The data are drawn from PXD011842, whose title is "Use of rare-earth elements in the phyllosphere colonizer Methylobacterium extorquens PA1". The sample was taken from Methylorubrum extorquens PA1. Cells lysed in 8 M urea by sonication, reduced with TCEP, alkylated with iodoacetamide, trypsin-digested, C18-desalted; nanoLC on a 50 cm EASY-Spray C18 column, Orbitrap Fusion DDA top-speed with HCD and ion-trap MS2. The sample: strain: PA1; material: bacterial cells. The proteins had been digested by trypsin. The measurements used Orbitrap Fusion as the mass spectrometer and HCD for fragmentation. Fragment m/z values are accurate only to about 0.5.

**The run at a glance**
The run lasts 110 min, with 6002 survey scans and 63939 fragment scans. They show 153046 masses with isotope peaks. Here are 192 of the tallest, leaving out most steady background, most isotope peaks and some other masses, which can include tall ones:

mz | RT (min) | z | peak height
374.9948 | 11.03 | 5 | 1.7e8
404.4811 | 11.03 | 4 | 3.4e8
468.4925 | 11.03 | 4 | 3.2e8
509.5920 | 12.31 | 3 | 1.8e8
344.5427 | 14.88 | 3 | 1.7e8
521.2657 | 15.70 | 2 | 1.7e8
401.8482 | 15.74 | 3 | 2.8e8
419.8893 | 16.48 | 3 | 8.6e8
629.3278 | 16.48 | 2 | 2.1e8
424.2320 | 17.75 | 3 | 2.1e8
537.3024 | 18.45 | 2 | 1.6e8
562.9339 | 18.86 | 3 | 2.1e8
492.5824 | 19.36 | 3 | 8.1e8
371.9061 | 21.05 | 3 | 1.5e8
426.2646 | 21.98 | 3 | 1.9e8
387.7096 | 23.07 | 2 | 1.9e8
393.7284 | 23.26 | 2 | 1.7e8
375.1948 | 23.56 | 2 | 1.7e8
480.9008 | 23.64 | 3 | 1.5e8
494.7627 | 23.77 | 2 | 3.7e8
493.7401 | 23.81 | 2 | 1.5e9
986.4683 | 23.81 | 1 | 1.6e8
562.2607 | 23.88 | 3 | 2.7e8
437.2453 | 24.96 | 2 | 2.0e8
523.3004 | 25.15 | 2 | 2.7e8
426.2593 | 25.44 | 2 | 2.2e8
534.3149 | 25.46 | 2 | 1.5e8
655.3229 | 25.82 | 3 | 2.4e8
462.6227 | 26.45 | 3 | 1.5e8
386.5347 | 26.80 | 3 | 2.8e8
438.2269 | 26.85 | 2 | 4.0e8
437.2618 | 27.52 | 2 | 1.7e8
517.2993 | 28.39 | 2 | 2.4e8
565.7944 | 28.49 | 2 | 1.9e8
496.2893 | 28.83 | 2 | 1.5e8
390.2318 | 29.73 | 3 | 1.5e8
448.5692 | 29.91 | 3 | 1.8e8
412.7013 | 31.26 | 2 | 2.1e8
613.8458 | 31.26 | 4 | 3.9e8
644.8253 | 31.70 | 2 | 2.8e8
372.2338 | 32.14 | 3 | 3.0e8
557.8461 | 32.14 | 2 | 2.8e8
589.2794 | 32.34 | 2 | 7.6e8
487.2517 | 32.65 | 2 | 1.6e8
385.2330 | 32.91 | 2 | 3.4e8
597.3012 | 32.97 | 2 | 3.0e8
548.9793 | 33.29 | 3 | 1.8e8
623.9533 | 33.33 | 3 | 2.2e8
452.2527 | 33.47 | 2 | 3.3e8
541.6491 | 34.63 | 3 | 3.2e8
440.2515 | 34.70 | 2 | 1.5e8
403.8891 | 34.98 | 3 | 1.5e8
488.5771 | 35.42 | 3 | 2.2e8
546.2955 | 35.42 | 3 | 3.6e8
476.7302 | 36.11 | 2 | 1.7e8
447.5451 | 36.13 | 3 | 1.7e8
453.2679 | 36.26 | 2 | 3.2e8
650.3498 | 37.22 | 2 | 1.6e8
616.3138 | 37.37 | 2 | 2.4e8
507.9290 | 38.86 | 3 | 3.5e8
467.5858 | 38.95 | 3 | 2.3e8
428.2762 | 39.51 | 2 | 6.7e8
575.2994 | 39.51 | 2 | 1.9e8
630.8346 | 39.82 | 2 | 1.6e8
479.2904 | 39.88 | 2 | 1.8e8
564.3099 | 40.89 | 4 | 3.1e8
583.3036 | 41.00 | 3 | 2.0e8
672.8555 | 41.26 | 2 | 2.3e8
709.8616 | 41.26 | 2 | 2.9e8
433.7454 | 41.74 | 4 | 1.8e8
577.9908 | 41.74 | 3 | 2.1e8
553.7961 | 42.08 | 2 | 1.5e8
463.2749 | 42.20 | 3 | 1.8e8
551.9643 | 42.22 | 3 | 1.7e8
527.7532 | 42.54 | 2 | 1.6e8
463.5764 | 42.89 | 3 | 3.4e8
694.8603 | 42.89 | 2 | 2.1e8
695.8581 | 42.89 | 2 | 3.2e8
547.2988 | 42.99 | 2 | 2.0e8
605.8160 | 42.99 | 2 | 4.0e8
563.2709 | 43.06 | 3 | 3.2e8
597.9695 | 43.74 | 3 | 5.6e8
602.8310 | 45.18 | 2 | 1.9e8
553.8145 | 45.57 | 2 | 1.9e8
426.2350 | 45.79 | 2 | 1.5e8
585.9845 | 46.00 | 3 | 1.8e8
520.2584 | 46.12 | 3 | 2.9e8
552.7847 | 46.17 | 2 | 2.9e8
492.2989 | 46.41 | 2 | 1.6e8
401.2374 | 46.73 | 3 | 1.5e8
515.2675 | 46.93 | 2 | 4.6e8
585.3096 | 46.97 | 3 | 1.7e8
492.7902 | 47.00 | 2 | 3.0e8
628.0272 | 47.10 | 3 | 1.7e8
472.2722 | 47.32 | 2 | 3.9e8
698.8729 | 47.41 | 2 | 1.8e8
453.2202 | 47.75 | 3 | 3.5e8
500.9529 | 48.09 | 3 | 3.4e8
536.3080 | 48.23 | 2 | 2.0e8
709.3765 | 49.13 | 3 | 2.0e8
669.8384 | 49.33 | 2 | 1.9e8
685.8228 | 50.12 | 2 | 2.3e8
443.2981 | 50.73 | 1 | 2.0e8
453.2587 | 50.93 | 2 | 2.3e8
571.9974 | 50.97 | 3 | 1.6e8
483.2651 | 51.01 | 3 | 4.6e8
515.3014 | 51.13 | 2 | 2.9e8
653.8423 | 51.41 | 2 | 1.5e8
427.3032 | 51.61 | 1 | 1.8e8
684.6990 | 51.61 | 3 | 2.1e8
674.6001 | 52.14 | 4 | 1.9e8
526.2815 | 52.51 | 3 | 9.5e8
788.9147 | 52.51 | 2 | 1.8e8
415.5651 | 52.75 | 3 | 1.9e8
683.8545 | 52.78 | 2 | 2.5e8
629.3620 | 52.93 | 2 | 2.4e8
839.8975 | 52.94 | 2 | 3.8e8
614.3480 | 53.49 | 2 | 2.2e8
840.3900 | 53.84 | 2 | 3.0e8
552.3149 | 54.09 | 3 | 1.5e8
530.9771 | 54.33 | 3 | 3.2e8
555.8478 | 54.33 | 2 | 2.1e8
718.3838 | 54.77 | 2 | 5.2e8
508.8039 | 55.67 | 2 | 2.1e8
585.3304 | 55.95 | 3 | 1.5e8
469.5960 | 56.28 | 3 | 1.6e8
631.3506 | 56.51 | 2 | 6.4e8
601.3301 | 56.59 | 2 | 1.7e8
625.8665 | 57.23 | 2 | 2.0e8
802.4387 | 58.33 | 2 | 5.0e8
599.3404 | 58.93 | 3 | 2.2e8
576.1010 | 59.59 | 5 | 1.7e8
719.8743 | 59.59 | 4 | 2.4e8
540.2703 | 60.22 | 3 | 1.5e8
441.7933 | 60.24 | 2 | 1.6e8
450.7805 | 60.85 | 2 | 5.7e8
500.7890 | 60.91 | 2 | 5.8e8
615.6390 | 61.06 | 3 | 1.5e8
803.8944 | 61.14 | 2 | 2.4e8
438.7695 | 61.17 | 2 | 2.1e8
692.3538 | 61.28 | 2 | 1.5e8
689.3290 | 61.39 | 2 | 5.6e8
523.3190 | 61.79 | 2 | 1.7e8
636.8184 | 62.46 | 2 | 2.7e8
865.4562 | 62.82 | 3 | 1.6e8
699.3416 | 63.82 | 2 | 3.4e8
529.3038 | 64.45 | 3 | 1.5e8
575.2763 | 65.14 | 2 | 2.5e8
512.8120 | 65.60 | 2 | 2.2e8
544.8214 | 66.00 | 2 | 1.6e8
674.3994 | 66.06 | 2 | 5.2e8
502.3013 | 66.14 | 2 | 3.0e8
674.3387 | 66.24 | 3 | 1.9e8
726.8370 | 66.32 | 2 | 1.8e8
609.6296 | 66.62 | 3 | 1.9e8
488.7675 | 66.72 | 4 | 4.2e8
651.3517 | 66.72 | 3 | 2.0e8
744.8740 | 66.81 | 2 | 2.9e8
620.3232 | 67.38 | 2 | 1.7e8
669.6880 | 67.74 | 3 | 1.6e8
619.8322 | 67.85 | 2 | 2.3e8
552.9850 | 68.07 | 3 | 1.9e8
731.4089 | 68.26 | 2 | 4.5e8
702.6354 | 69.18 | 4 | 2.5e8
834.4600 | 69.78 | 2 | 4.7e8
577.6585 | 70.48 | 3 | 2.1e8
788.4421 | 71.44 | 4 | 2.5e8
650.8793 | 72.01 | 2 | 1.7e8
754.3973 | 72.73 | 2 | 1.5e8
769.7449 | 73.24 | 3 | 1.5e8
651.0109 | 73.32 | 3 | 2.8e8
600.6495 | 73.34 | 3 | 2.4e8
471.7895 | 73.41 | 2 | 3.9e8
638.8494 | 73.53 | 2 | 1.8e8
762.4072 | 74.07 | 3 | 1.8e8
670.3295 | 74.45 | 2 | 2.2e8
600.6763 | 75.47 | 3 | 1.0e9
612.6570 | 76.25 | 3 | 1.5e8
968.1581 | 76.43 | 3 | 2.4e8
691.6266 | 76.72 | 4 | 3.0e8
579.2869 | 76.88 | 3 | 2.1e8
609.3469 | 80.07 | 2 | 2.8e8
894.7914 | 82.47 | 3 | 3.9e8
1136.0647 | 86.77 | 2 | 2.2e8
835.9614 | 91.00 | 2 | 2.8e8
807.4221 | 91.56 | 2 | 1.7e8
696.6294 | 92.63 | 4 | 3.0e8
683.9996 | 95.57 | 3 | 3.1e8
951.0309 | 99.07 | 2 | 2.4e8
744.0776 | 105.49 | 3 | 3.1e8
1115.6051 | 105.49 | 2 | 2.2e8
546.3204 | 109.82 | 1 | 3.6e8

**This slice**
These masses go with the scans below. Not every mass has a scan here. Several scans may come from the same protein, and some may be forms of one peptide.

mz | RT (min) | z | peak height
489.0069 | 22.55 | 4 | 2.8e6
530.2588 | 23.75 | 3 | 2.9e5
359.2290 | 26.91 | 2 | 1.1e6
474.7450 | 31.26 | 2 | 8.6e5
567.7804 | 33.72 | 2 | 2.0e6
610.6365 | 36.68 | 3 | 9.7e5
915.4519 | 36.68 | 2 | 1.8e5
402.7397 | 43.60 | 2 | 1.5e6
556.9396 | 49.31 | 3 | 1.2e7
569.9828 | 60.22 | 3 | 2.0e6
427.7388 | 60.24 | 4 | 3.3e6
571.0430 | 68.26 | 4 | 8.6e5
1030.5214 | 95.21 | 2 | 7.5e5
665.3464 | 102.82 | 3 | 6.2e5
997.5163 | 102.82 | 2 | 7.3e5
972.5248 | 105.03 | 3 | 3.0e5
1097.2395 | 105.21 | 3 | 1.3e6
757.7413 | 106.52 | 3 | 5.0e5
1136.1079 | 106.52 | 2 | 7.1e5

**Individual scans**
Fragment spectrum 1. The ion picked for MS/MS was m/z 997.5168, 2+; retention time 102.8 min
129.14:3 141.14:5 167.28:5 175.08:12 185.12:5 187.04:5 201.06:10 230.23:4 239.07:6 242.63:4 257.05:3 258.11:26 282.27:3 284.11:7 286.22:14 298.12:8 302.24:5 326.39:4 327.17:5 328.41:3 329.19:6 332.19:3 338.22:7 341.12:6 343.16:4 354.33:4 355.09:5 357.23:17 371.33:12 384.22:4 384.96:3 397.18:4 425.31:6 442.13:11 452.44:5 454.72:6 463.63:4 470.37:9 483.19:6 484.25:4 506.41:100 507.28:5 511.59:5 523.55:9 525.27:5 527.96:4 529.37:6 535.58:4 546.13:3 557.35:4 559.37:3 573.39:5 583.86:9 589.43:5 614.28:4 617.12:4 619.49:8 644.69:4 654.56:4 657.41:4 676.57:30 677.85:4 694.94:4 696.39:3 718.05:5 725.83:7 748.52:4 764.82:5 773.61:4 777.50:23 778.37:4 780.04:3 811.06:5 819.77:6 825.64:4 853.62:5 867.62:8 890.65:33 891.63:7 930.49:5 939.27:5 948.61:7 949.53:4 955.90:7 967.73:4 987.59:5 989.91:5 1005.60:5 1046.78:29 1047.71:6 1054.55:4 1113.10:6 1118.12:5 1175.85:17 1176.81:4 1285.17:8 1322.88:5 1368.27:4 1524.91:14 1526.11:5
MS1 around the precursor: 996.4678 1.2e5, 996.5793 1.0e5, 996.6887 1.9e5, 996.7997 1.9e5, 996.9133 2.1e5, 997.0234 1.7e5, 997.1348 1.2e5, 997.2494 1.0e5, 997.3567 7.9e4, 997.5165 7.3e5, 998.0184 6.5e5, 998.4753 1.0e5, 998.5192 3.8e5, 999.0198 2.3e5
Peaks accounted for: y1 at 175.08; y2 at 338.22; y4 at 506.41; y5 at 619.49; y6 at 676.57; y7 at 777.50; y8 at 890.65; y10 at 1046.78; y11 at 1175.85; y12 at 1322.88; y14 at 1524.91; b3 at 286.22; b4 at 357.23; b5 at 470.37; b6 at 557.35; b9 at 948.61; b10 at 1005.60; b5-H2O at 452.44; b9-H2O at 930.49; b10-H2O at 987.59; a2 at 129.14; a6 at 529.37; y4 M+1 at 507.28; y7 M+1 at 778.37; y8 M+1 at 891.63; b9 M+1 at 949.53; y10 M+1 at 1047.71; y11 M+1 at 1176.81; y14 M+1 at 1526.11
Peptide: VGEALSDFEGVLTGLPAYR (99%)

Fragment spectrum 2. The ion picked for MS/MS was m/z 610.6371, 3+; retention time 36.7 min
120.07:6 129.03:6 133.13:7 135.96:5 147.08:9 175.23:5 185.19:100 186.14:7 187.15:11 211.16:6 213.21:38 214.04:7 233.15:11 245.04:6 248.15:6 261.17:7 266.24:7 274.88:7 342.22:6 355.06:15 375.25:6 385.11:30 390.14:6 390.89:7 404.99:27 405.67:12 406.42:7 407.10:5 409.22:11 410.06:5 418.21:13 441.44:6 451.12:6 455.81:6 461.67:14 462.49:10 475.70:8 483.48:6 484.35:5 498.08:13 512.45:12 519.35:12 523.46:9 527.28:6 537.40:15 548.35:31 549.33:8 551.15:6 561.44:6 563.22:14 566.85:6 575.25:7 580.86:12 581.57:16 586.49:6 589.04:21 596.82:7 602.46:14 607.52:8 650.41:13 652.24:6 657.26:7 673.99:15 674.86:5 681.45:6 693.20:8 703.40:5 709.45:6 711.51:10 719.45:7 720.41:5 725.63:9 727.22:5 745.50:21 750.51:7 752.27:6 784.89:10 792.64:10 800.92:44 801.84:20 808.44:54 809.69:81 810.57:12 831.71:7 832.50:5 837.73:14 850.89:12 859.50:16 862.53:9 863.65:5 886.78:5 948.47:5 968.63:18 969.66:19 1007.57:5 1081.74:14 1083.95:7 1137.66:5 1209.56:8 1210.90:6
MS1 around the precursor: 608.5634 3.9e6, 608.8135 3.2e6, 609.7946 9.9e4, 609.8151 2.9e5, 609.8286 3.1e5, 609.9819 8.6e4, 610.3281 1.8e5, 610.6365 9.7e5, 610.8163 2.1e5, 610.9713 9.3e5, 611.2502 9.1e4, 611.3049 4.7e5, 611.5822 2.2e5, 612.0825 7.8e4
Peaks accounted for: y1 at 175.23; y5 at 548.35; y6 at 711.51; y7 at 808.44; y7^2+ at 404.99; y8 at 968.63; y9 at 1081.74; y10 at 1209.56; y11^2+ at 673.99; y12^2+ at 709.45; y14^2+ at 809.69; b2 at 213.21; b3 at 342.22; b8 at 862.53; a2 at 185.19; y5 M+1 at 549.33; b8 M+1 at 863.65
Peptide: LVEAAHQIC[+57.0215]PYSNATR (99%)

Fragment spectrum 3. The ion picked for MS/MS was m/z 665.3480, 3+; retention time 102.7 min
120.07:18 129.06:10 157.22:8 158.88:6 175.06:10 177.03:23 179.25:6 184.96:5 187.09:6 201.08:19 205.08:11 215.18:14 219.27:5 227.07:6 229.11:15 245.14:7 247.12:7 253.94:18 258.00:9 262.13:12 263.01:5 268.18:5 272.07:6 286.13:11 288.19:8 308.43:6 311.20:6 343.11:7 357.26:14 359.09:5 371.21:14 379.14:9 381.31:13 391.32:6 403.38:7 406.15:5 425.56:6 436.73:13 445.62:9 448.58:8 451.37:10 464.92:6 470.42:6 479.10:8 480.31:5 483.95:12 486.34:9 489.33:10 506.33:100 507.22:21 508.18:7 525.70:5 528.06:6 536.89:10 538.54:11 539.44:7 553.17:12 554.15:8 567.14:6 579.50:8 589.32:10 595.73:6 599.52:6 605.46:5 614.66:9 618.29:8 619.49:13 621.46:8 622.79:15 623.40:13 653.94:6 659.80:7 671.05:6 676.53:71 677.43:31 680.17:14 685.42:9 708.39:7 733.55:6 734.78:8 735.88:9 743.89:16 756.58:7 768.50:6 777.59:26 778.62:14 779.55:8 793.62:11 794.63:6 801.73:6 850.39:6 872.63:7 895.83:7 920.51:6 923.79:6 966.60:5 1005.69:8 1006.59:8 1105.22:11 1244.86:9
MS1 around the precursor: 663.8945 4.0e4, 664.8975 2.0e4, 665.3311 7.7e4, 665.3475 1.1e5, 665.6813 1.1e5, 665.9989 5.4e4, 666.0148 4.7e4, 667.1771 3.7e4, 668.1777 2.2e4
Same neutral mass as scan 1, in a different charge state and at about the same time. Shared peaks include that scan's b3, b4, b5, b10, y4, y5, y6 and y7.
Peaks accounted for: y4 at 506.33; y4^2+ at 253.94; y5 at 619.49; y6 at 676.53; y7 at 777.59; b3 at 286.13; b4 at 357.26; b5 at 470.42; b10 at 1005.69; b11^2+ at 553.17; b16^2+ at 793.62; y3-H2O at 391.32; y4-NH3 at 489.33; y8-H2O at 872.63; y11-H2O^2+ at 579.50; imm. F at 120.07; y4 M+1 at 507.22; y6 M+1 at 677.43; y7 M+1 at 778.62
Peptide: VGEALSDFEGVLTGLPAYR (99%)

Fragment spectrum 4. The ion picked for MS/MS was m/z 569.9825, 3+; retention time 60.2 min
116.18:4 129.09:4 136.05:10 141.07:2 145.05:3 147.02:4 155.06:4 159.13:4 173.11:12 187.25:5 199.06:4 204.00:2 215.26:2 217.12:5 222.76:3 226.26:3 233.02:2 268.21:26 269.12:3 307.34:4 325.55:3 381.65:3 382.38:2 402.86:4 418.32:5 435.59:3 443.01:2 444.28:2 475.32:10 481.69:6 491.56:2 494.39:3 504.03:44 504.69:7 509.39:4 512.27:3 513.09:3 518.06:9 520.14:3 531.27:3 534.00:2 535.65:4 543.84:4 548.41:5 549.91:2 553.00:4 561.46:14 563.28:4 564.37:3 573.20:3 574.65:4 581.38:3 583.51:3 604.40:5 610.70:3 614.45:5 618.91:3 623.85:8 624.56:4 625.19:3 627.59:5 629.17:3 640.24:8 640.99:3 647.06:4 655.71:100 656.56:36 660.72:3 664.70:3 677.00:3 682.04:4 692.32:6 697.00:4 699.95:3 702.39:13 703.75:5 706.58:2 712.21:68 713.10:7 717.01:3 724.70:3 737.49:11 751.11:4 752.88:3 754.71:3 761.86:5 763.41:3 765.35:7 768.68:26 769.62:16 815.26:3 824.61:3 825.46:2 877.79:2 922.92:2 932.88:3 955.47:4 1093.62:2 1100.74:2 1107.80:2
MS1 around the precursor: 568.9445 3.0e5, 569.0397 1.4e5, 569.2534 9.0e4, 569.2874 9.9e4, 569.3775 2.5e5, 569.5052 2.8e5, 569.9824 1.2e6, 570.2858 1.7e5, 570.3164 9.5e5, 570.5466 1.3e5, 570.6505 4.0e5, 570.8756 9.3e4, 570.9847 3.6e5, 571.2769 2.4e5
Peaks accounted for: y7 at 737.49; y9^2+ at 504.03; y10^2+ at 561.46; y12^2+ at 655.71; y13^2+ at 712.21; y13^3+ at 475.32; y14^2+ at 768.68; b2 at 173.11; b7 at 702.39; b3-H2O at 268.21
Peptide: ATLLGMDLRPHLGTGR (99%)

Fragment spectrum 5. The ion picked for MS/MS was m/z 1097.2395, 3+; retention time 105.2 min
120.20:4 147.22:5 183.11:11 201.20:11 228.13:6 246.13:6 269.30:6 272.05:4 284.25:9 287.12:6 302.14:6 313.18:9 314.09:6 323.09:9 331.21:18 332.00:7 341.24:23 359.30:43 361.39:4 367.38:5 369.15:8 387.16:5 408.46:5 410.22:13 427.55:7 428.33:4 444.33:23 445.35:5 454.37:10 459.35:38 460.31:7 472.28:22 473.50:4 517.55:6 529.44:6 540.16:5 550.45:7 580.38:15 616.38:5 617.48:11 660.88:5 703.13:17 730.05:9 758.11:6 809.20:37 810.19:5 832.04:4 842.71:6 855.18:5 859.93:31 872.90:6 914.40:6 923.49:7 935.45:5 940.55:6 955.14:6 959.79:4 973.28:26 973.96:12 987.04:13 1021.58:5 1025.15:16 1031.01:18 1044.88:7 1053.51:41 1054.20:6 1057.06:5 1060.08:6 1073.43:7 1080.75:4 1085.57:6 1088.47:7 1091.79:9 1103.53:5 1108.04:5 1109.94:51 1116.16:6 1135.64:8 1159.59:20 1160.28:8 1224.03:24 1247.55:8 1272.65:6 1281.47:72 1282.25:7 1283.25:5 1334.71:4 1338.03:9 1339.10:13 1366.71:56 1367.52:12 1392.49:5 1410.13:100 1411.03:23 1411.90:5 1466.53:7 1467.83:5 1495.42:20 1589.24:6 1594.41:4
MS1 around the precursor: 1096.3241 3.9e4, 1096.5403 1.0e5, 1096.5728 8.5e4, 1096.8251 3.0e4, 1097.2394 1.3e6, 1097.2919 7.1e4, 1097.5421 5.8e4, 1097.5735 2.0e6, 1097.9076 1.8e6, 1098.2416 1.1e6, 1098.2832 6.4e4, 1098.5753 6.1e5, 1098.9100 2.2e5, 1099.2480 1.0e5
Peaks accounted for: y1 at 147.22; y5 at 459.35; y7 at 617.48; y11 at 1135.64; y13^2+ at 703.13; y15^2+ at 809.20; y16^2+ at 859.93; y19^2+ at 973.28; y20^2+ at 1053.51; y21^2+ at 1109.94; y23^2+ at 1224.03; y24^2+ at 1281.47; y25^2+ at 1338.03; y27^2+ at 1410.13; y28^2+ at 1466.53; y30^3+ at 1031.01; b2 at 201.20; b3 at 302.14; b4 at 359.30; b5 at 472.28; b7 at 616.38; b20^2+ at 1021.58; b2-H2O at 183.11; b3-H2O at 284.25; b4-H2O at 341.24; b5-H2O at 454.37; a4 at 331.21; a5 at 444.33; b22^2+ or y22^2+ at 1159.59; y5 M+1 at 460.31
Peptide: ISTGISGLDEVLC[+57.0215]GGLTPDRLYLLEGTPGTGK (99%)

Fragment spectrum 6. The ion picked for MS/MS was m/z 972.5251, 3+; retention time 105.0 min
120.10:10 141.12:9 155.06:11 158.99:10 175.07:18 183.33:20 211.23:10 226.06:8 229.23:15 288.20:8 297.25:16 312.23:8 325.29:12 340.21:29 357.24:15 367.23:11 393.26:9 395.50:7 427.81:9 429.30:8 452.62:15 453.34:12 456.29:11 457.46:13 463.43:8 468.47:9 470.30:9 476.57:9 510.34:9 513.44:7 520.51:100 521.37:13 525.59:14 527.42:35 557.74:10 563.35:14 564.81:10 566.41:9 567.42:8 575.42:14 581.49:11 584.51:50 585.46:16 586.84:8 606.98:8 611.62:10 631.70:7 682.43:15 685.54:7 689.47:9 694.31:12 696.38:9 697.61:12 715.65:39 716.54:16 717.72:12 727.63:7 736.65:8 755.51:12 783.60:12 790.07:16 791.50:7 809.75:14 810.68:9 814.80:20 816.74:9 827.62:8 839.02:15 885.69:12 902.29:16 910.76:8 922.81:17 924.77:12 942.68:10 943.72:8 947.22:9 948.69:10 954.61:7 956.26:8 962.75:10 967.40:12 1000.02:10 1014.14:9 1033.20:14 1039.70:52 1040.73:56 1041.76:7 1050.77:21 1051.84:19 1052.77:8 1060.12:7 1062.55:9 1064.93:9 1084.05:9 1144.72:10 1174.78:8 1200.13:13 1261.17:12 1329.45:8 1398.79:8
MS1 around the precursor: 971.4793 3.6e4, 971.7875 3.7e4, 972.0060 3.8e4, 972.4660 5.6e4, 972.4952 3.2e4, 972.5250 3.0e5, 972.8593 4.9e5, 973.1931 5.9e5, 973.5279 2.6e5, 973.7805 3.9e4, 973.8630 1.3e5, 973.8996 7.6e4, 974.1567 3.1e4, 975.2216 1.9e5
Peaks accounted for: y2 at 288.20; y5 at 527.42; y6 at 584.51; y7 at 715.65; y8 at 814.80; y9 at 885.69; y10 at 942.68; y11 at 1039.70; y11^2+ at 520.51; b4 at 367.23; b5 at 468.47; b6 at 581.49; b7 at 696.38; b8 at 809.75; b9 at 922.81; b11 at 1050.77; y6-H2O at 566.41; y7-H2O at 697.61; b8-H2O at 791.50; y6 M+1 at 585.46; y7 M+1 at 716.54; y10 M+1 at 943.72
Peptide: PAPTTIDLIGAPIEIGTSEPGAVMGPAALR (99%)

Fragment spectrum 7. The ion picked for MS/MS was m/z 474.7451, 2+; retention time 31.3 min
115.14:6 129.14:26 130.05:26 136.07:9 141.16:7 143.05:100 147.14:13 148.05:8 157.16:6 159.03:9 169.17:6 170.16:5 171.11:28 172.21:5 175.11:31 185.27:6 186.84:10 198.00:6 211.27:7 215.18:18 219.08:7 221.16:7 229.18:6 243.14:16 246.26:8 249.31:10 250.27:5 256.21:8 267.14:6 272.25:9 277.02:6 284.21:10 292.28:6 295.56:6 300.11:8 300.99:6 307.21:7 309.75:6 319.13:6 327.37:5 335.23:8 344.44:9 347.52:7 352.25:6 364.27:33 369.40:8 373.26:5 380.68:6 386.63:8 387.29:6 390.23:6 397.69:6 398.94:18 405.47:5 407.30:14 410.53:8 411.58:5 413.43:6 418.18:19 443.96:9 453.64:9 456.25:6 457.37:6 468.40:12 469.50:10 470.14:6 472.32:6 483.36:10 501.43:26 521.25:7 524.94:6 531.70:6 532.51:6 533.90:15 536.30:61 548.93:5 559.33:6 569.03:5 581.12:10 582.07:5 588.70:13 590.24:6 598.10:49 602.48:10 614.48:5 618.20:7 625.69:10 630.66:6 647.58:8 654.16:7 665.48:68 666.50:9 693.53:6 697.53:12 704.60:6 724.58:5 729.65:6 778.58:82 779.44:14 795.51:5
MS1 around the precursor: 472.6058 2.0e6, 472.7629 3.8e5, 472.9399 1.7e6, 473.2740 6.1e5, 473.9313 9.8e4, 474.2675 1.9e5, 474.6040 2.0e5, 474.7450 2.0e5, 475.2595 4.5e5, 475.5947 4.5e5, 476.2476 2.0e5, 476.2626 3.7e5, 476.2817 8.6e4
Peaks accounted for: y1 at 175.11; y3 at 407.30; y4 at 536.30; y5 at 665.48; y6 at 778.58; b2 at 171.11; b3 at 284.21; b4 at 413.43; y1-H2O at 157.16; a2 at 143.05; a3 at 256.21; y5 M+1 at 666.50; y6 M+1 at 779.44
Peptide: AVIEETMR (70%)

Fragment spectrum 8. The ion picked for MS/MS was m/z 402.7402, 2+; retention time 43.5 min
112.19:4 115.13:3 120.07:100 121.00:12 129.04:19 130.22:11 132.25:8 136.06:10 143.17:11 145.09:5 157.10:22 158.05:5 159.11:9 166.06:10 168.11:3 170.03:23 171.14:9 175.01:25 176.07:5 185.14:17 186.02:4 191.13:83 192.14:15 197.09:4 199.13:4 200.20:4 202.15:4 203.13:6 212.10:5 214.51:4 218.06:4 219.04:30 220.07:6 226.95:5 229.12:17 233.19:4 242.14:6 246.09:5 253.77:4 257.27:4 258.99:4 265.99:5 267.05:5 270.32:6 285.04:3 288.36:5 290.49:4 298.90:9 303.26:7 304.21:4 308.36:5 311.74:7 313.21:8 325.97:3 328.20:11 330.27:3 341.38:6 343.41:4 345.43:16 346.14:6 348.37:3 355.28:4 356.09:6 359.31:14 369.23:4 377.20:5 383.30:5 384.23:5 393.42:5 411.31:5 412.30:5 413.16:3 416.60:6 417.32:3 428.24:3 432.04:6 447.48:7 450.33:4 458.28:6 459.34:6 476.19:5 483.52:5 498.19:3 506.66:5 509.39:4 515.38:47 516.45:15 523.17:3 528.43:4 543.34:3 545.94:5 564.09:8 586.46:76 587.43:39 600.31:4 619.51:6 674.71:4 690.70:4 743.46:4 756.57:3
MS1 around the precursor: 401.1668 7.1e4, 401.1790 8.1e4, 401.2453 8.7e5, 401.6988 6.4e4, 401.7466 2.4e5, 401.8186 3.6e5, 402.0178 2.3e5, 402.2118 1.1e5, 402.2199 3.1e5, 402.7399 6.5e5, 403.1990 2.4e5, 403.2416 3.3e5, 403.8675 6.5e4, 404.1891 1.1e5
Peaks accounted for: y1 at 175.01; y3 at 345.43; y4 at 458.28; y5 at 515.38; y6 at 586.46; b2 at 219.04; y1-H2O at 157.10; y2-NH3 at 229.12; y3-NH3 at 328.20; a2 at 191.13; imm. F at 120.07; y5 M+1 at 516.45; y6 M+1 at 587.43
Peptide: AFAGLVAR (99%)

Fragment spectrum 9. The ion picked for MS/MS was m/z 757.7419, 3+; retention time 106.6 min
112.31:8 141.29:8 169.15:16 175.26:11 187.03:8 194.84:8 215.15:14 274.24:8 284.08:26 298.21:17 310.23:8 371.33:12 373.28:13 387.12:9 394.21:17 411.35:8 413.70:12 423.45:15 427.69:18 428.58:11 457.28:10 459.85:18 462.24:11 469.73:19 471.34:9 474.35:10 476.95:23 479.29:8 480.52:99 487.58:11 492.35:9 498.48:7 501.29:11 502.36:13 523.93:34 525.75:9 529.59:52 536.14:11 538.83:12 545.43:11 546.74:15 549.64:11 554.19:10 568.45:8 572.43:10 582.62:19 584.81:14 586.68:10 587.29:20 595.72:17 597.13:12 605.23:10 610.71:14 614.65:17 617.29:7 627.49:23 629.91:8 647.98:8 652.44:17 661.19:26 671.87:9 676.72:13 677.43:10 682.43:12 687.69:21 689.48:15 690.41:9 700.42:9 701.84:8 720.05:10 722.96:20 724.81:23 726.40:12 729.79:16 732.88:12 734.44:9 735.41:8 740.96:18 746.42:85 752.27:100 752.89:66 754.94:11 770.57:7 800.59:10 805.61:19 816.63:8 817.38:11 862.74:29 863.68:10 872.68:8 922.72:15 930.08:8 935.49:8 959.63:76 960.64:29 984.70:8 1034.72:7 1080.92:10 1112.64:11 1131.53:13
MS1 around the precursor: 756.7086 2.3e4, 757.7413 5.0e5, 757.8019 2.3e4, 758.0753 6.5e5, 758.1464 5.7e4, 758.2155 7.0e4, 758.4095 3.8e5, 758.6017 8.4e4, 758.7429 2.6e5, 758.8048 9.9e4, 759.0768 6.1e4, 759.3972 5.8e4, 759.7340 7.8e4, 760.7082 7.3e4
Peaks accounted for: y1 at 175.26; y2 at 274.24; y5 at 529.59; y6 at 676.72; y7 at 805.61; y8 at 862.74; y9 at 959.63; y9^2+ at 480.52; y10^2+ at 523.93; b2 at 215.15; b6 at 700.42; b10 at 1112.64; b3-H2O at 310.23; b12-H2O^2+ at 647.98; y8 M+1 at 863.68; y9 M+1 at 960.64
Peptide: LTIMQIDPAELSPGEFAAIVR (99%)

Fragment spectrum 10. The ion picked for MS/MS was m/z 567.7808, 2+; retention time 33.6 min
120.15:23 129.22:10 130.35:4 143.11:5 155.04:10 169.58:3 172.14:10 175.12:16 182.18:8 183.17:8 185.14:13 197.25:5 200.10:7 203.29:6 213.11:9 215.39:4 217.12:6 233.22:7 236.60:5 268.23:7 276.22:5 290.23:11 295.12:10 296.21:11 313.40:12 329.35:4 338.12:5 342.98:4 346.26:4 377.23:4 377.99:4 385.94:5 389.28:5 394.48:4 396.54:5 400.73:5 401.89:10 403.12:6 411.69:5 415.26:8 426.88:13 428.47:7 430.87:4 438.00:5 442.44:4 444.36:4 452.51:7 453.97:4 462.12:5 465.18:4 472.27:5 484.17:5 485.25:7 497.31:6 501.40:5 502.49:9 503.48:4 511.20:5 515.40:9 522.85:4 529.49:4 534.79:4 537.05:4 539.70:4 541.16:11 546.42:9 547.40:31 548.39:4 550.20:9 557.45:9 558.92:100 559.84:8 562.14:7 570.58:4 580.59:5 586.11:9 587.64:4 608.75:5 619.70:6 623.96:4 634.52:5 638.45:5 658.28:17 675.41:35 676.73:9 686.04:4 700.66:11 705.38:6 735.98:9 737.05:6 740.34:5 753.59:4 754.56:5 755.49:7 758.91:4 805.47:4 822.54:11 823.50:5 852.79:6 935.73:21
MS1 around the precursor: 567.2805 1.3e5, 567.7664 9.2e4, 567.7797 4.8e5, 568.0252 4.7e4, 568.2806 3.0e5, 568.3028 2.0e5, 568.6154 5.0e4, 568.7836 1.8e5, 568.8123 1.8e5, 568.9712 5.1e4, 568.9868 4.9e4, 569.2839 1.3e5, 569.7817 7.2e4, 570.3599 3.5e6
Peaks accounted for: y1 at 175.12; y2 at 290.23; y4 at 547.40; y5 at 675.41; y6 at 822.54; y7 at 935.73; b3 at 313.40; y6-NH3 at 805.47; b2-H2O at 182.18; b3-NH3 at 296.21; b4-H2O at 442.44; a2 at 172.14; prec-H2O^2+ at 558.92; imm. F at 120.15; y4 M+1 at 548.39; y6 M+1 at 823.50
Peptide: QALFQQEDR (99%)

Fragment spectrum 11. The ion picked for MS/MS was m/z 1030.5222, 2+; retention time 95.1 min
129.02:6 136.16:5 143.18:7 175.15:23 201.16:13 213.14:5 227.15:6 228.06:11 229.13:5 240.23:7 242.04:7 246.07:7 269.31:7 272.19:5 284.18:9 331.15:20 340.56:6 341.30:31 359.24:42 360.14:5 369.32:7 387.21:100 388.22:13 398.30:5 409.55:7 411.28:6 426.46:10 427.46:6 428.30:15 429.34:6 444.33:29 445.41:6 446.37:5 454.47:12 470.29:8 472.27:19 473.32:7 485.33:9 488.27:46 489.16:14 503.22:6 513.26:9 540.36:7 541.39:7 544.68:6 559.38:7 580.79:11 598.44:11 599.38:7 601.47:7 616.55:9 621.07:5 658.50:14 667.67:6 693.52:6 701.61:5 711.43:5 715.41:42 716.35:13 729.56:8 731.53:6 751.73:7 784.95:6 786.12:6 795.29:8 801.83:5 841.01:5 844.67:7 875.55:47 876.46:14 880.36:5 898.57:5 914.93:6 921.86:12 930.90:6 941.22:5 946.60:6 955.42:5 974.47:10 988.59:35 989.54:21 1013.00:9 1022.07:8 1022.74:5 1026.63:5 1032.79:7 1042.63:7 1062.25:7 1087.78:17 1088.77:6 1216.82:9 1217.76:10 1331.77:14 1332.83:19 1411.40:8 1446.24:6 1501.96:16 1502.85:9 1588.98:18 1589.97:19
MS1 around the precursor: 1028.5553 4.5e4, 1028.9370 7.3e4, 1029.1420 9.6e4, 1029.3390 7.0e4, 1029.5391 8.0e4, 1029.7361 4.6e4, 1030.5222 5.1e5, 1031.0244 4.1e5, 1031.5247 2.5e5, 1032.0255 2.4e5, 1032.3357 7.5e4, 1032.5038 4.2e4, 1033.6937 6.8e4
Against scan 5, this peptide measures about 1229.67 Da lighter. Recurring here: scan 5's b2, b4, b5 and b7.
Peaks accounted for: y1 at 175.15; y3 at 387.21; y4 at 488.27; y5 at 601.47; y6 at 658.50; y7 at 715.41; y8 at 875.55; y9 at 988.59; y10 at 1087.78; y11 at 1216.82; y12 at 1331.77; y14 at 1501.96; y15 at 1588.98; y19^2+ at 974.47; b2 at 201.16; b4 at 359.24; b5 at 472.27; b6 at 559.38; b7 at 616.55; b8 at 729.56; b9 at 844.67; y2-H2O at 272.19; y3-H2O at 369.32; y4-H2O at 470.29; b3-H2O at 284.18; b4-H2O at 341.30; b5-H2O at 454.47; b6-H2O at 541.39; b7-H2O at 598.44; b8-H2O at 711.43; b10-H2O at 955.42; a4 at 331.15; a5 at 444.33; a8 at 701.61; b4 M+1 at 360.14; y3 M+1 at 388.22; b5 M+1 at 473.32; y4 M+1 at 489.16; y7 M+1 at 716.35; y8 M+1 at 876.46; y9 M+1 at 989.54; y10 M+1 at 1088.77; y14 M+1 at 1502.85; y15 M+1 at 1589.97
Peptide: ISTGISGLDEVLC[+57.0215]GGLTPDR (99%)

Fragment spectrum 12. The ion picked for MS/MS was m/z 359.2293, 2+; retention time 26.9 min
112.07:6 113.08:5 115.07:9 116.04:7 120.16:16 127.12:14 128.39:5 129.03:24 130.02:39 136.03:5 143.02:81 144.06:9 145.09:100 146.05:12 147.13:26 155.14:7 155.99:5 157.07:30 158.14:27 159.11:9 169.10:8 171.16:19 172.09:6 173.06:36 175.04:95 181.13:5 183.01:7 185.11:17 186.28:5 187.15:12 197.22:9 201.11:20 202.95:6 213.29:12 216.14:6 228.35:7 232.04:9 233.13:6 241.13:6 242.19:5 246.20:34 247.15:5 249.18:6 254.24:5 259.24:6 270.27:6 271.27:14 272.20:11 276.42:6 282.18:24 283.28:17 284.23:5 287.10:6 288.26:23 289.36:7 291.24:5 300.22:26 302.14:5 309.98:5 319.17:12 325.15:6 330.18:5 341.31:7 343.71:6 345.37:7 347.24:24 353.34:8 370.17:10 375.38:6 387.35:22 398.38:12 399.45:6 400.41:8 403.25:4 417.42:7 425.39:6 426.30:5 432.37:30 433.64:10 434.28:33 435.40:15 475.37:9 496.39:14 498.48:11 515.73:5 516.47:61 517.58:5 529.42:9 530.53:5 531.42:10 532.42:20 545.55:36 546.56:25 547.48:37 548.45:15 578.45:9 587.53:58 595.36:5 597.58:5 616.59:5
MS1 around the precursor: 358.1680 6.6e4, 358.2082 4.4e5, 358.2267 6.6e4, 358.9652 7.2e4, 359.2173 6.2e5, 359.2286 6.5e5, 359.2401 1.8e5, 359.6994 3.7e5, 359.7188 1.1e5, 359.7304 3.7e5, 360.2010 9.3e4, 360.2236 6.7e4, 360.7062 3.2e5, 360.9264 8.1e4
Peaks accounted for: y1 at 147.13; y2 at 246.20; y3 at 345.37; y4 at 432.37; y5 at 545.55; b2 at 173.06; y1-H2O at 129.03; b2-H2O at 155.14; a2 at 145.09
Peptide: TALSVVK (99%)

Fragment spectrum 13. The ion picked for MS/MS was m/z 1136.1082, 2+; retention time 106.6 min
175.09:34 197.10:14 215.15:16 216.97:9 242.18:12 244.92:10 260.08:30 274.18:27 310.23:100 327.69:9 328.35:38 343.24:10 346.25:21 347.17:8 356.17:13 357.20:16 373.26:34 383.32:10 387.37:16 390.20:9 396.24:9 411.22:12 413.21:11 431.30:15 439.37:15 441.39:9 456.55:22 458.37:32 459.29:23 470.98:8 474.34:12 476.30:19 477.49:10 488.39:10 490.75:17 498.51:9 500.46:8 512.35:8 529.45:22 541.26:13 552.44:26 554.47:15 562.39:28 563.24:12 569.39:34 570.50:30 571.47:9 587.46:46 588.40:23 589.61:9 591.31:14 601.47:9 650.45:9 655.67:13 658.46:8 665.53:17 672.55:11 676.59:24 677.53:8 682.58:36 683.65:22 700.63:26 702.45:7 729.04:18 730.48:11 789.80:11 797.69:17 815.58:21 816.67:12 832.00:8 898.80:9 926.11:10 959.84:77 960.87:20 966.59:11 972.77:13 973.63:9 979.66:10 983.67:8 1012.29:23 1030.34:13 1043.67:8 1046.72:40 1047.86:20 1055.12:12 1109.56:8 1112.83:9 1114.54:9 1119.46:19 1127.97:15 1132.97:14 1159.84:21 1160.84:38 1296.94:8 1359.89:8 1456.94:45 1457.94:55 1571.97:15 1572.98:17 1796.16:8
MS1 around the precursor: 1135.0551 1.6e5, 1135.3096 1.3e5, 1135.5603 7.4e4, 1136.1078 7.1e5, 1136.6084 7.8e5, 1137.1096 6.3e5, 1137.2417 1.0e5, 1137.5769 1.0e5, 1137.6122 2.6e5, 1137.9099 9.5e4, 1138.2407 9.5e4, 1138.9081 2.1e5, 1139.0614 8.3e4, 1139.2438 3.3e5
The same neutral mass as scan 9, in a different charge state and at about the same time. Recurring here: that scan's b2, b6, b10, y1, y2, y5, y6 and y9.
Peaks accounted for: y1 at 175.09; y2 at 274.18; y3 at 387.37; y4 at 458.37; y5 at 529.45; y6 at 676.59; y9 at 959.84; y10 at 1046.72; y11 at 1159.84; y13 at 1359.89; y14 at 1456.94; y14^2+ at 729.04; y15 at 1571.97; y18^2+ at 972.77; b2 at 215.15; b3 at 328.35; b5 at 587.46; b6 at 700.63; b7 at 815.58; b9 at 983.67; b10 at 1112.83; y5-NH3 at 512.35; y6-H2O at 658.46; b3-H2O at 310.23; b5-H2O at 569.39; b6-H2O at 682.58; b7-H2O at 797.69; b9-NH3 at 966.59; a4 at 431.30; a6 at 672.55; b4-H2O or y4-NH3 at 441.39; b17-H2O or y17-NH3 at 1796.16; b5 M+1 at 588.40; y6 M+1 at 677.53; b7 M+1 at 816.67; y9 M+1 at 960.87; y10 M+1 at 1047.86; y15 M+1 at 1572.98
Peptide: LTIMQIDPAELSPGEFAAIVR (99%)

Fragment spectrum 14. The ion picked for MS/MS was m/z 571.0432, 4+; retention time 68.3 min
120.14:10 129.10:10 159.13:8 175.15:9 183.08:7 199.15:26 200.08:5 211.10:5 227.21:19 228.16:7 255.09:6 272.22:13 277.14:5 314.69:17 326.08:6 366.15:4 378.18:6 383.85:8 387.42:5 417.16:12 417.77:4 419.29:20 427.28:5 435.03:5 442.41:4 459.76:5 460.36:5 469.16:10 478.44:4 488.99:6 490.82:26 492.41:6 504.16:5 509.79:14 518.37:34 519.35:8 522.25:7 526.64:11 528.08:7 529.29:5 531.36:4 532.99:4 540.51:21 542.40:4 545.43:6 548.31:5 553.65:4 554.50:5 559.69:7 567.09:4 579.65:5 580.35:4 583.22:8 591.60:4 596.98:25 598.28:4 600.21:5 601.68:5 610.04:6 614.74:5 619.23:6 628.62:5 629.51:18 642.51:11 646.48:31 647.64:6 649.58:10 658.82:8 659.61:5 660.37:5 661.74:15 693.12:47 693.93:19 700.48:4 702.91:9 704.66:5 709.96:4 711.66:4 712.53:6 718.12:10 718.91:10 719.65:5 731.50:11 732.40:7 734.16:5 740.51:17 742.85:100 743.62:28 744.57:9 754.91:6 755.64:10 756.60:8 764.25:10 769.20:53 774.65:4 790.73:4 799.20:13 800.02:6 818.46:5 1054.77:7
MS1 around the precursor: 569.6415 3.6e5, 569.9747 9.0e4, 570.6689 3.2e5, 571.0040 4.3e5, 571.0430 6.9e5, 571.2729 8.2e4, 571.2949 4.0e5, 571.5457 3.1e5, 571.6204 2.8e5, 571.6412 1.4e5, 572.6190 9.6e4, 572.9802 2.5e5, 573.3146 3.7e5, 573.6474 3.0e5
Peaks accounted for: y1 at 175.15; y2 at 272.22; y3 at 419.29; y4 at 518.37; y5 at 646.48; y10^2+ at 545.43; b7^2+ at 417.16; b8^2+ at 490.82; b9^2+ at 540.51; b10^2+ at 596.98; b11^2+ at 661.74; b13^2+ at 740.51; b14^2+ at 769.20; b15^2+ at 818.46; y12-H2O^2+ at 642.51; b12-H2O^2+ at 702.91; b13-H2O^2+ at 731.50; imm. F at 120.14; y4 M+1 at 519.35; y5 M+1 at 647.64
Peptide: FRGGYHDFVLETGGVQVFPR (99%)

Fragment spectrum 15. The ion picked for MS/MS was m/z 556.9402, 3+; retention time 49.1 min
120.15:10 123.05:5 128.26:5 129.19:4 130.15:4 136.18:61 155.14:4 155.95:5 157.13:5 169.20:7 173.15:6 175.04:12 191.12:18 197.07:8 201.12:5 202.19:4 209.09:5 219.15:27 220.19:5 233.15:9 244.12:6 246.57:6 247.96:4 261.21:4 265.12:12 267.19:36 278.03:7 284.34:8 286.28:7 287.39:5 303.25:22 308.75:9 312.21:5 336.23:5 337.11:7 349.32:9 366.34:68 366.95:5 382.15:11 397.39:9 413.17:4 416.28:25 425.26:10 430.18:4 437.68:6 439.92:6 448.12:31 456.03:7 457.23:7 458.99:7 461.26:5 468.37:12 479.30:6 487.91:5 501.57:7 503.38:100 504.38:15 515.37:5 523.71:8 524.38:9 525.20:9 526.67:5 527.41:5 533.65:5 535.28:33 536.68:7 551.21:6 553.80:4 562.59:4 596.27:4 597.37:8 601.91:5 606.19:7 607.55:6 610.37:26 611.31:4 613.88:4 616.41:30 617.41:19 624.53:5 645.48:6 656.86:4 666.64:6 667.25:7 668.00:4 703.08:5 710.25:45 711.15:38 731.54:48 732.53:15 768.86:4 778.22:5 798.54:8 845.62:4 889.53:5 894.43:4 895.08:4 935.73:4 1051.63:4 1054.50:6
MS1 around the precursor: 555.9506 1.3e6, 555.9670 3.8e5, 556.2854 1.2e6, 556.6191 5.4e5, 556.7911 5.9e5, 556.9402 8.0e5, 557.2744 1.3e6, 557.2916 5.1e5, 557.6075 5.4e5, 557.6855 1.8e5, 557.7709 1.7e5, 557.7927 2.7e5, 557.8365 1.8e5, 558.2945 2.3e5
Peaks accounted for: no ion series assigned
Peptide: none found

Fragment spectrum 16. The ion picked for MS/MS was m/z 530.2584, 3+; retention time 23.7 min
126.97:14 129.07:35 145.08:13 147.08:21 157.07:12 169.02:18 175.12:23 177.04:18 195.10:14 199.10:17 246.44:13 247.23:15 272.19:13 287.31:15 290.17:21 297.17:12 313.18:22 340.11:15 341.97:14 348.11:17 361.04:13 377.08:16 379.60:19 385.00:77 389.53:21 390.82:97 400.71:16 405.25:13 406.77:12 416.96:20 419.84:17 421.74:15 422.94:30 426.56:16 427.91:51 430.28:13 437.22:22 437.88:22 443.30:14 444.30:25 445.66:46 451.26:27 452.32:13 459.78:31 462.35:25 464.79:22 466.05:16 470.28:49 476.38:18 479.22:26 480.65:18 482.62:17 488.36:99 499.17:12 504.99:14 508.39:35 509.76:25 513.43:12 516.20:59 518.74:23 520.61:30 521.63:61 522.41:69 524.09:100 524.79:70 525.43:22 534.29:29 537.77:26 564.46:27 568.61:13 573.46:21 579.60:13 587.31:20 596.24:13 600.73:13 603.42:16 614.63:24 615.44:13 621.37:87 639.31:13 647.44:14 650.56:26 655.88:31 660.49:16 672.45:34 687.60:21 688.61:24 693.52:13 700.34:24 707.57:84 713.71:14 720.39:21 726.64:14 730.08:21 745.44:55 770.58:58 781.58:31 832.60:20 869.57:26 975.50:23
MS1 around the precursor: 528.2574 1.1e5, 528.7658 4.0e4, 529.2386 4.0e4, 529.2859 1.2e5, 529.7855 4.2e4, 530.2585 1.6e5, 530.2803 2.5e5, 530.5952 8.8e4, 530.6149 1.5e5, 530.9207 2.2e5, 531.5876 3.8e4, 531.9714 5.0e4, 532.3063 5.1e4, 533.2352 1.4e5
Peaks accounted for: y1 at 175.12; y4 at 522.41; y6 at 707.57; y7^2+ at 422.94; y8^2+ at 451.26; y10^2+ at 573.46; b2 at 272.19; b4 at 444.30; b7 at 745.44; b9^2+ at 470.28; b10^2+ at 534.29; a1 at 129.07; y5 or y12-H2O^2+ at 650.56
Peptide: RDATPFGHGQPYSR (99%)

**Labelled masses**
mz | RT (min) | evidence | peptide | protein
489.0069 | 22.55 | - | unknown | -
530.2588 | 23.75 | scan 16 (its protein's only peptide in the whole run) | RDATPFGHGQPYSR | Uncharacterized protein (A0A2N9ARI6) (rests on one peptide)
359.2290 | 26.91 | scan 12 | TALSVVK | non-specific serine/threonine protein kinase (A0A1S1P8V2)
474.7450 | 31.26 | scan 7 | AVIEETMR (uncertain) | Putative cytochrome P450 (A0A2N9AVU2), if the peptide is right
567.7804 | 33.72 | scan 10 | QALFQQEDR | Helix-turn-helix domain-containing protein (A0A2N9AVI6)
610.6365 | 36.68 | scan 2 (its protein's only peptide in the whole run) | LVEAAHQIC[+57.0215]PYSNATR | Organic hydroperoxide resistance protein (A0AAX3W8M6) (rests on one peptide)
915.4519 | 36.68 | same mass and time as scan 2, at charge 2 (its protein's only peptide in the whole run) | LVEAAHQIC[+57.0215]PYSNATR | Organic hydroperoxide resistance protein (A0AAX3W8M6) (rests on one peptide)
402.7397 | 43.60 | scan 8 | AFAGLVAR | Helix-turn-helix domain-containing protein (A0A2N9AVI6)
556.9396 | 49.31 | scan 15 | unknown | -
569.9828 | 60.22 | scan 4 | ATLLGMDLRPHLGTGR | non-specific serine/threonine protein kinase (A0A1S1P8V2)
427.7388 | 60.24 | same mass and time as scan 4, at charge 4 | ATLLGMDLRPHLGTGR | non-specific serine/threonine protein kinase (A0A1S1P8V2)
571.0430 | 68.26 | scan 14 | FRGGYHDFVLETGGVQVFPR | non-specific serine/threonine protein kinase (A0A1S1P8V2)
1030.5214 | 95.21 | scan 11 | ISTGISGLDEVLC[+57.0215]GGLTPDR | non-specific serine/threonine protein kinase (A0A1S1P8V2)
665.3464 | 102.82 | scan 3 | VGEALSDFEGVLTGLPAYR | non-specific serine/threonine protein kinase (A0A1S1P8V2)
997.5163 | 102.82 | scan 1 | VGEALSDFEGVLTGLPAYR | non-specific serine/threonine protein kinase (A0A1S1P8V2)
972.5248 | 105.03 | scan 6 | PAPTTIDLIGAPIEIGTSEPGAVMGPAALR | a variant or close relative of rocF
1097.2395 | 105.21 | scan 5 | ISTGISGLDEVLC[+57.0215]GGLTPDRLYLLEGTPGTGK | non-specific serine/threonine protein kinase (A0A1S1P8V2)
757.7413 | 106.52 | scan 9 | LTIMQIDPAELSPGEFAAIVR | non-specific serine/threonine protein kinase (A0A1S1P8V2)
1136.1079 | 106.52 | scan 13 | LTIMQIDPAELSPGEFAAIVR | non-specific serine/threonine protein kinase (A0A1S1P8V2)

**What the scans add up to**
- Scans 1, 3, 4, 5, 9, 11, 12, 13 and 14: 7 peptides of non-specific serine/threonine protein kinase (BK022_05580, A0A1S1P8V2, Methylorubrum extorquens). These scans cover residues 18-49, 224-243, 323-359, 446-452 and 474-492 of its 508 residues.
- Scans 8 and 10: 2 peptides of Helix-turn-helix domain-containing protein (KEC54_07795, A0A2N9AVI6, Methylorubrum extorquens). These scans cover residues 63-71 and 133-140 of its 250 residues.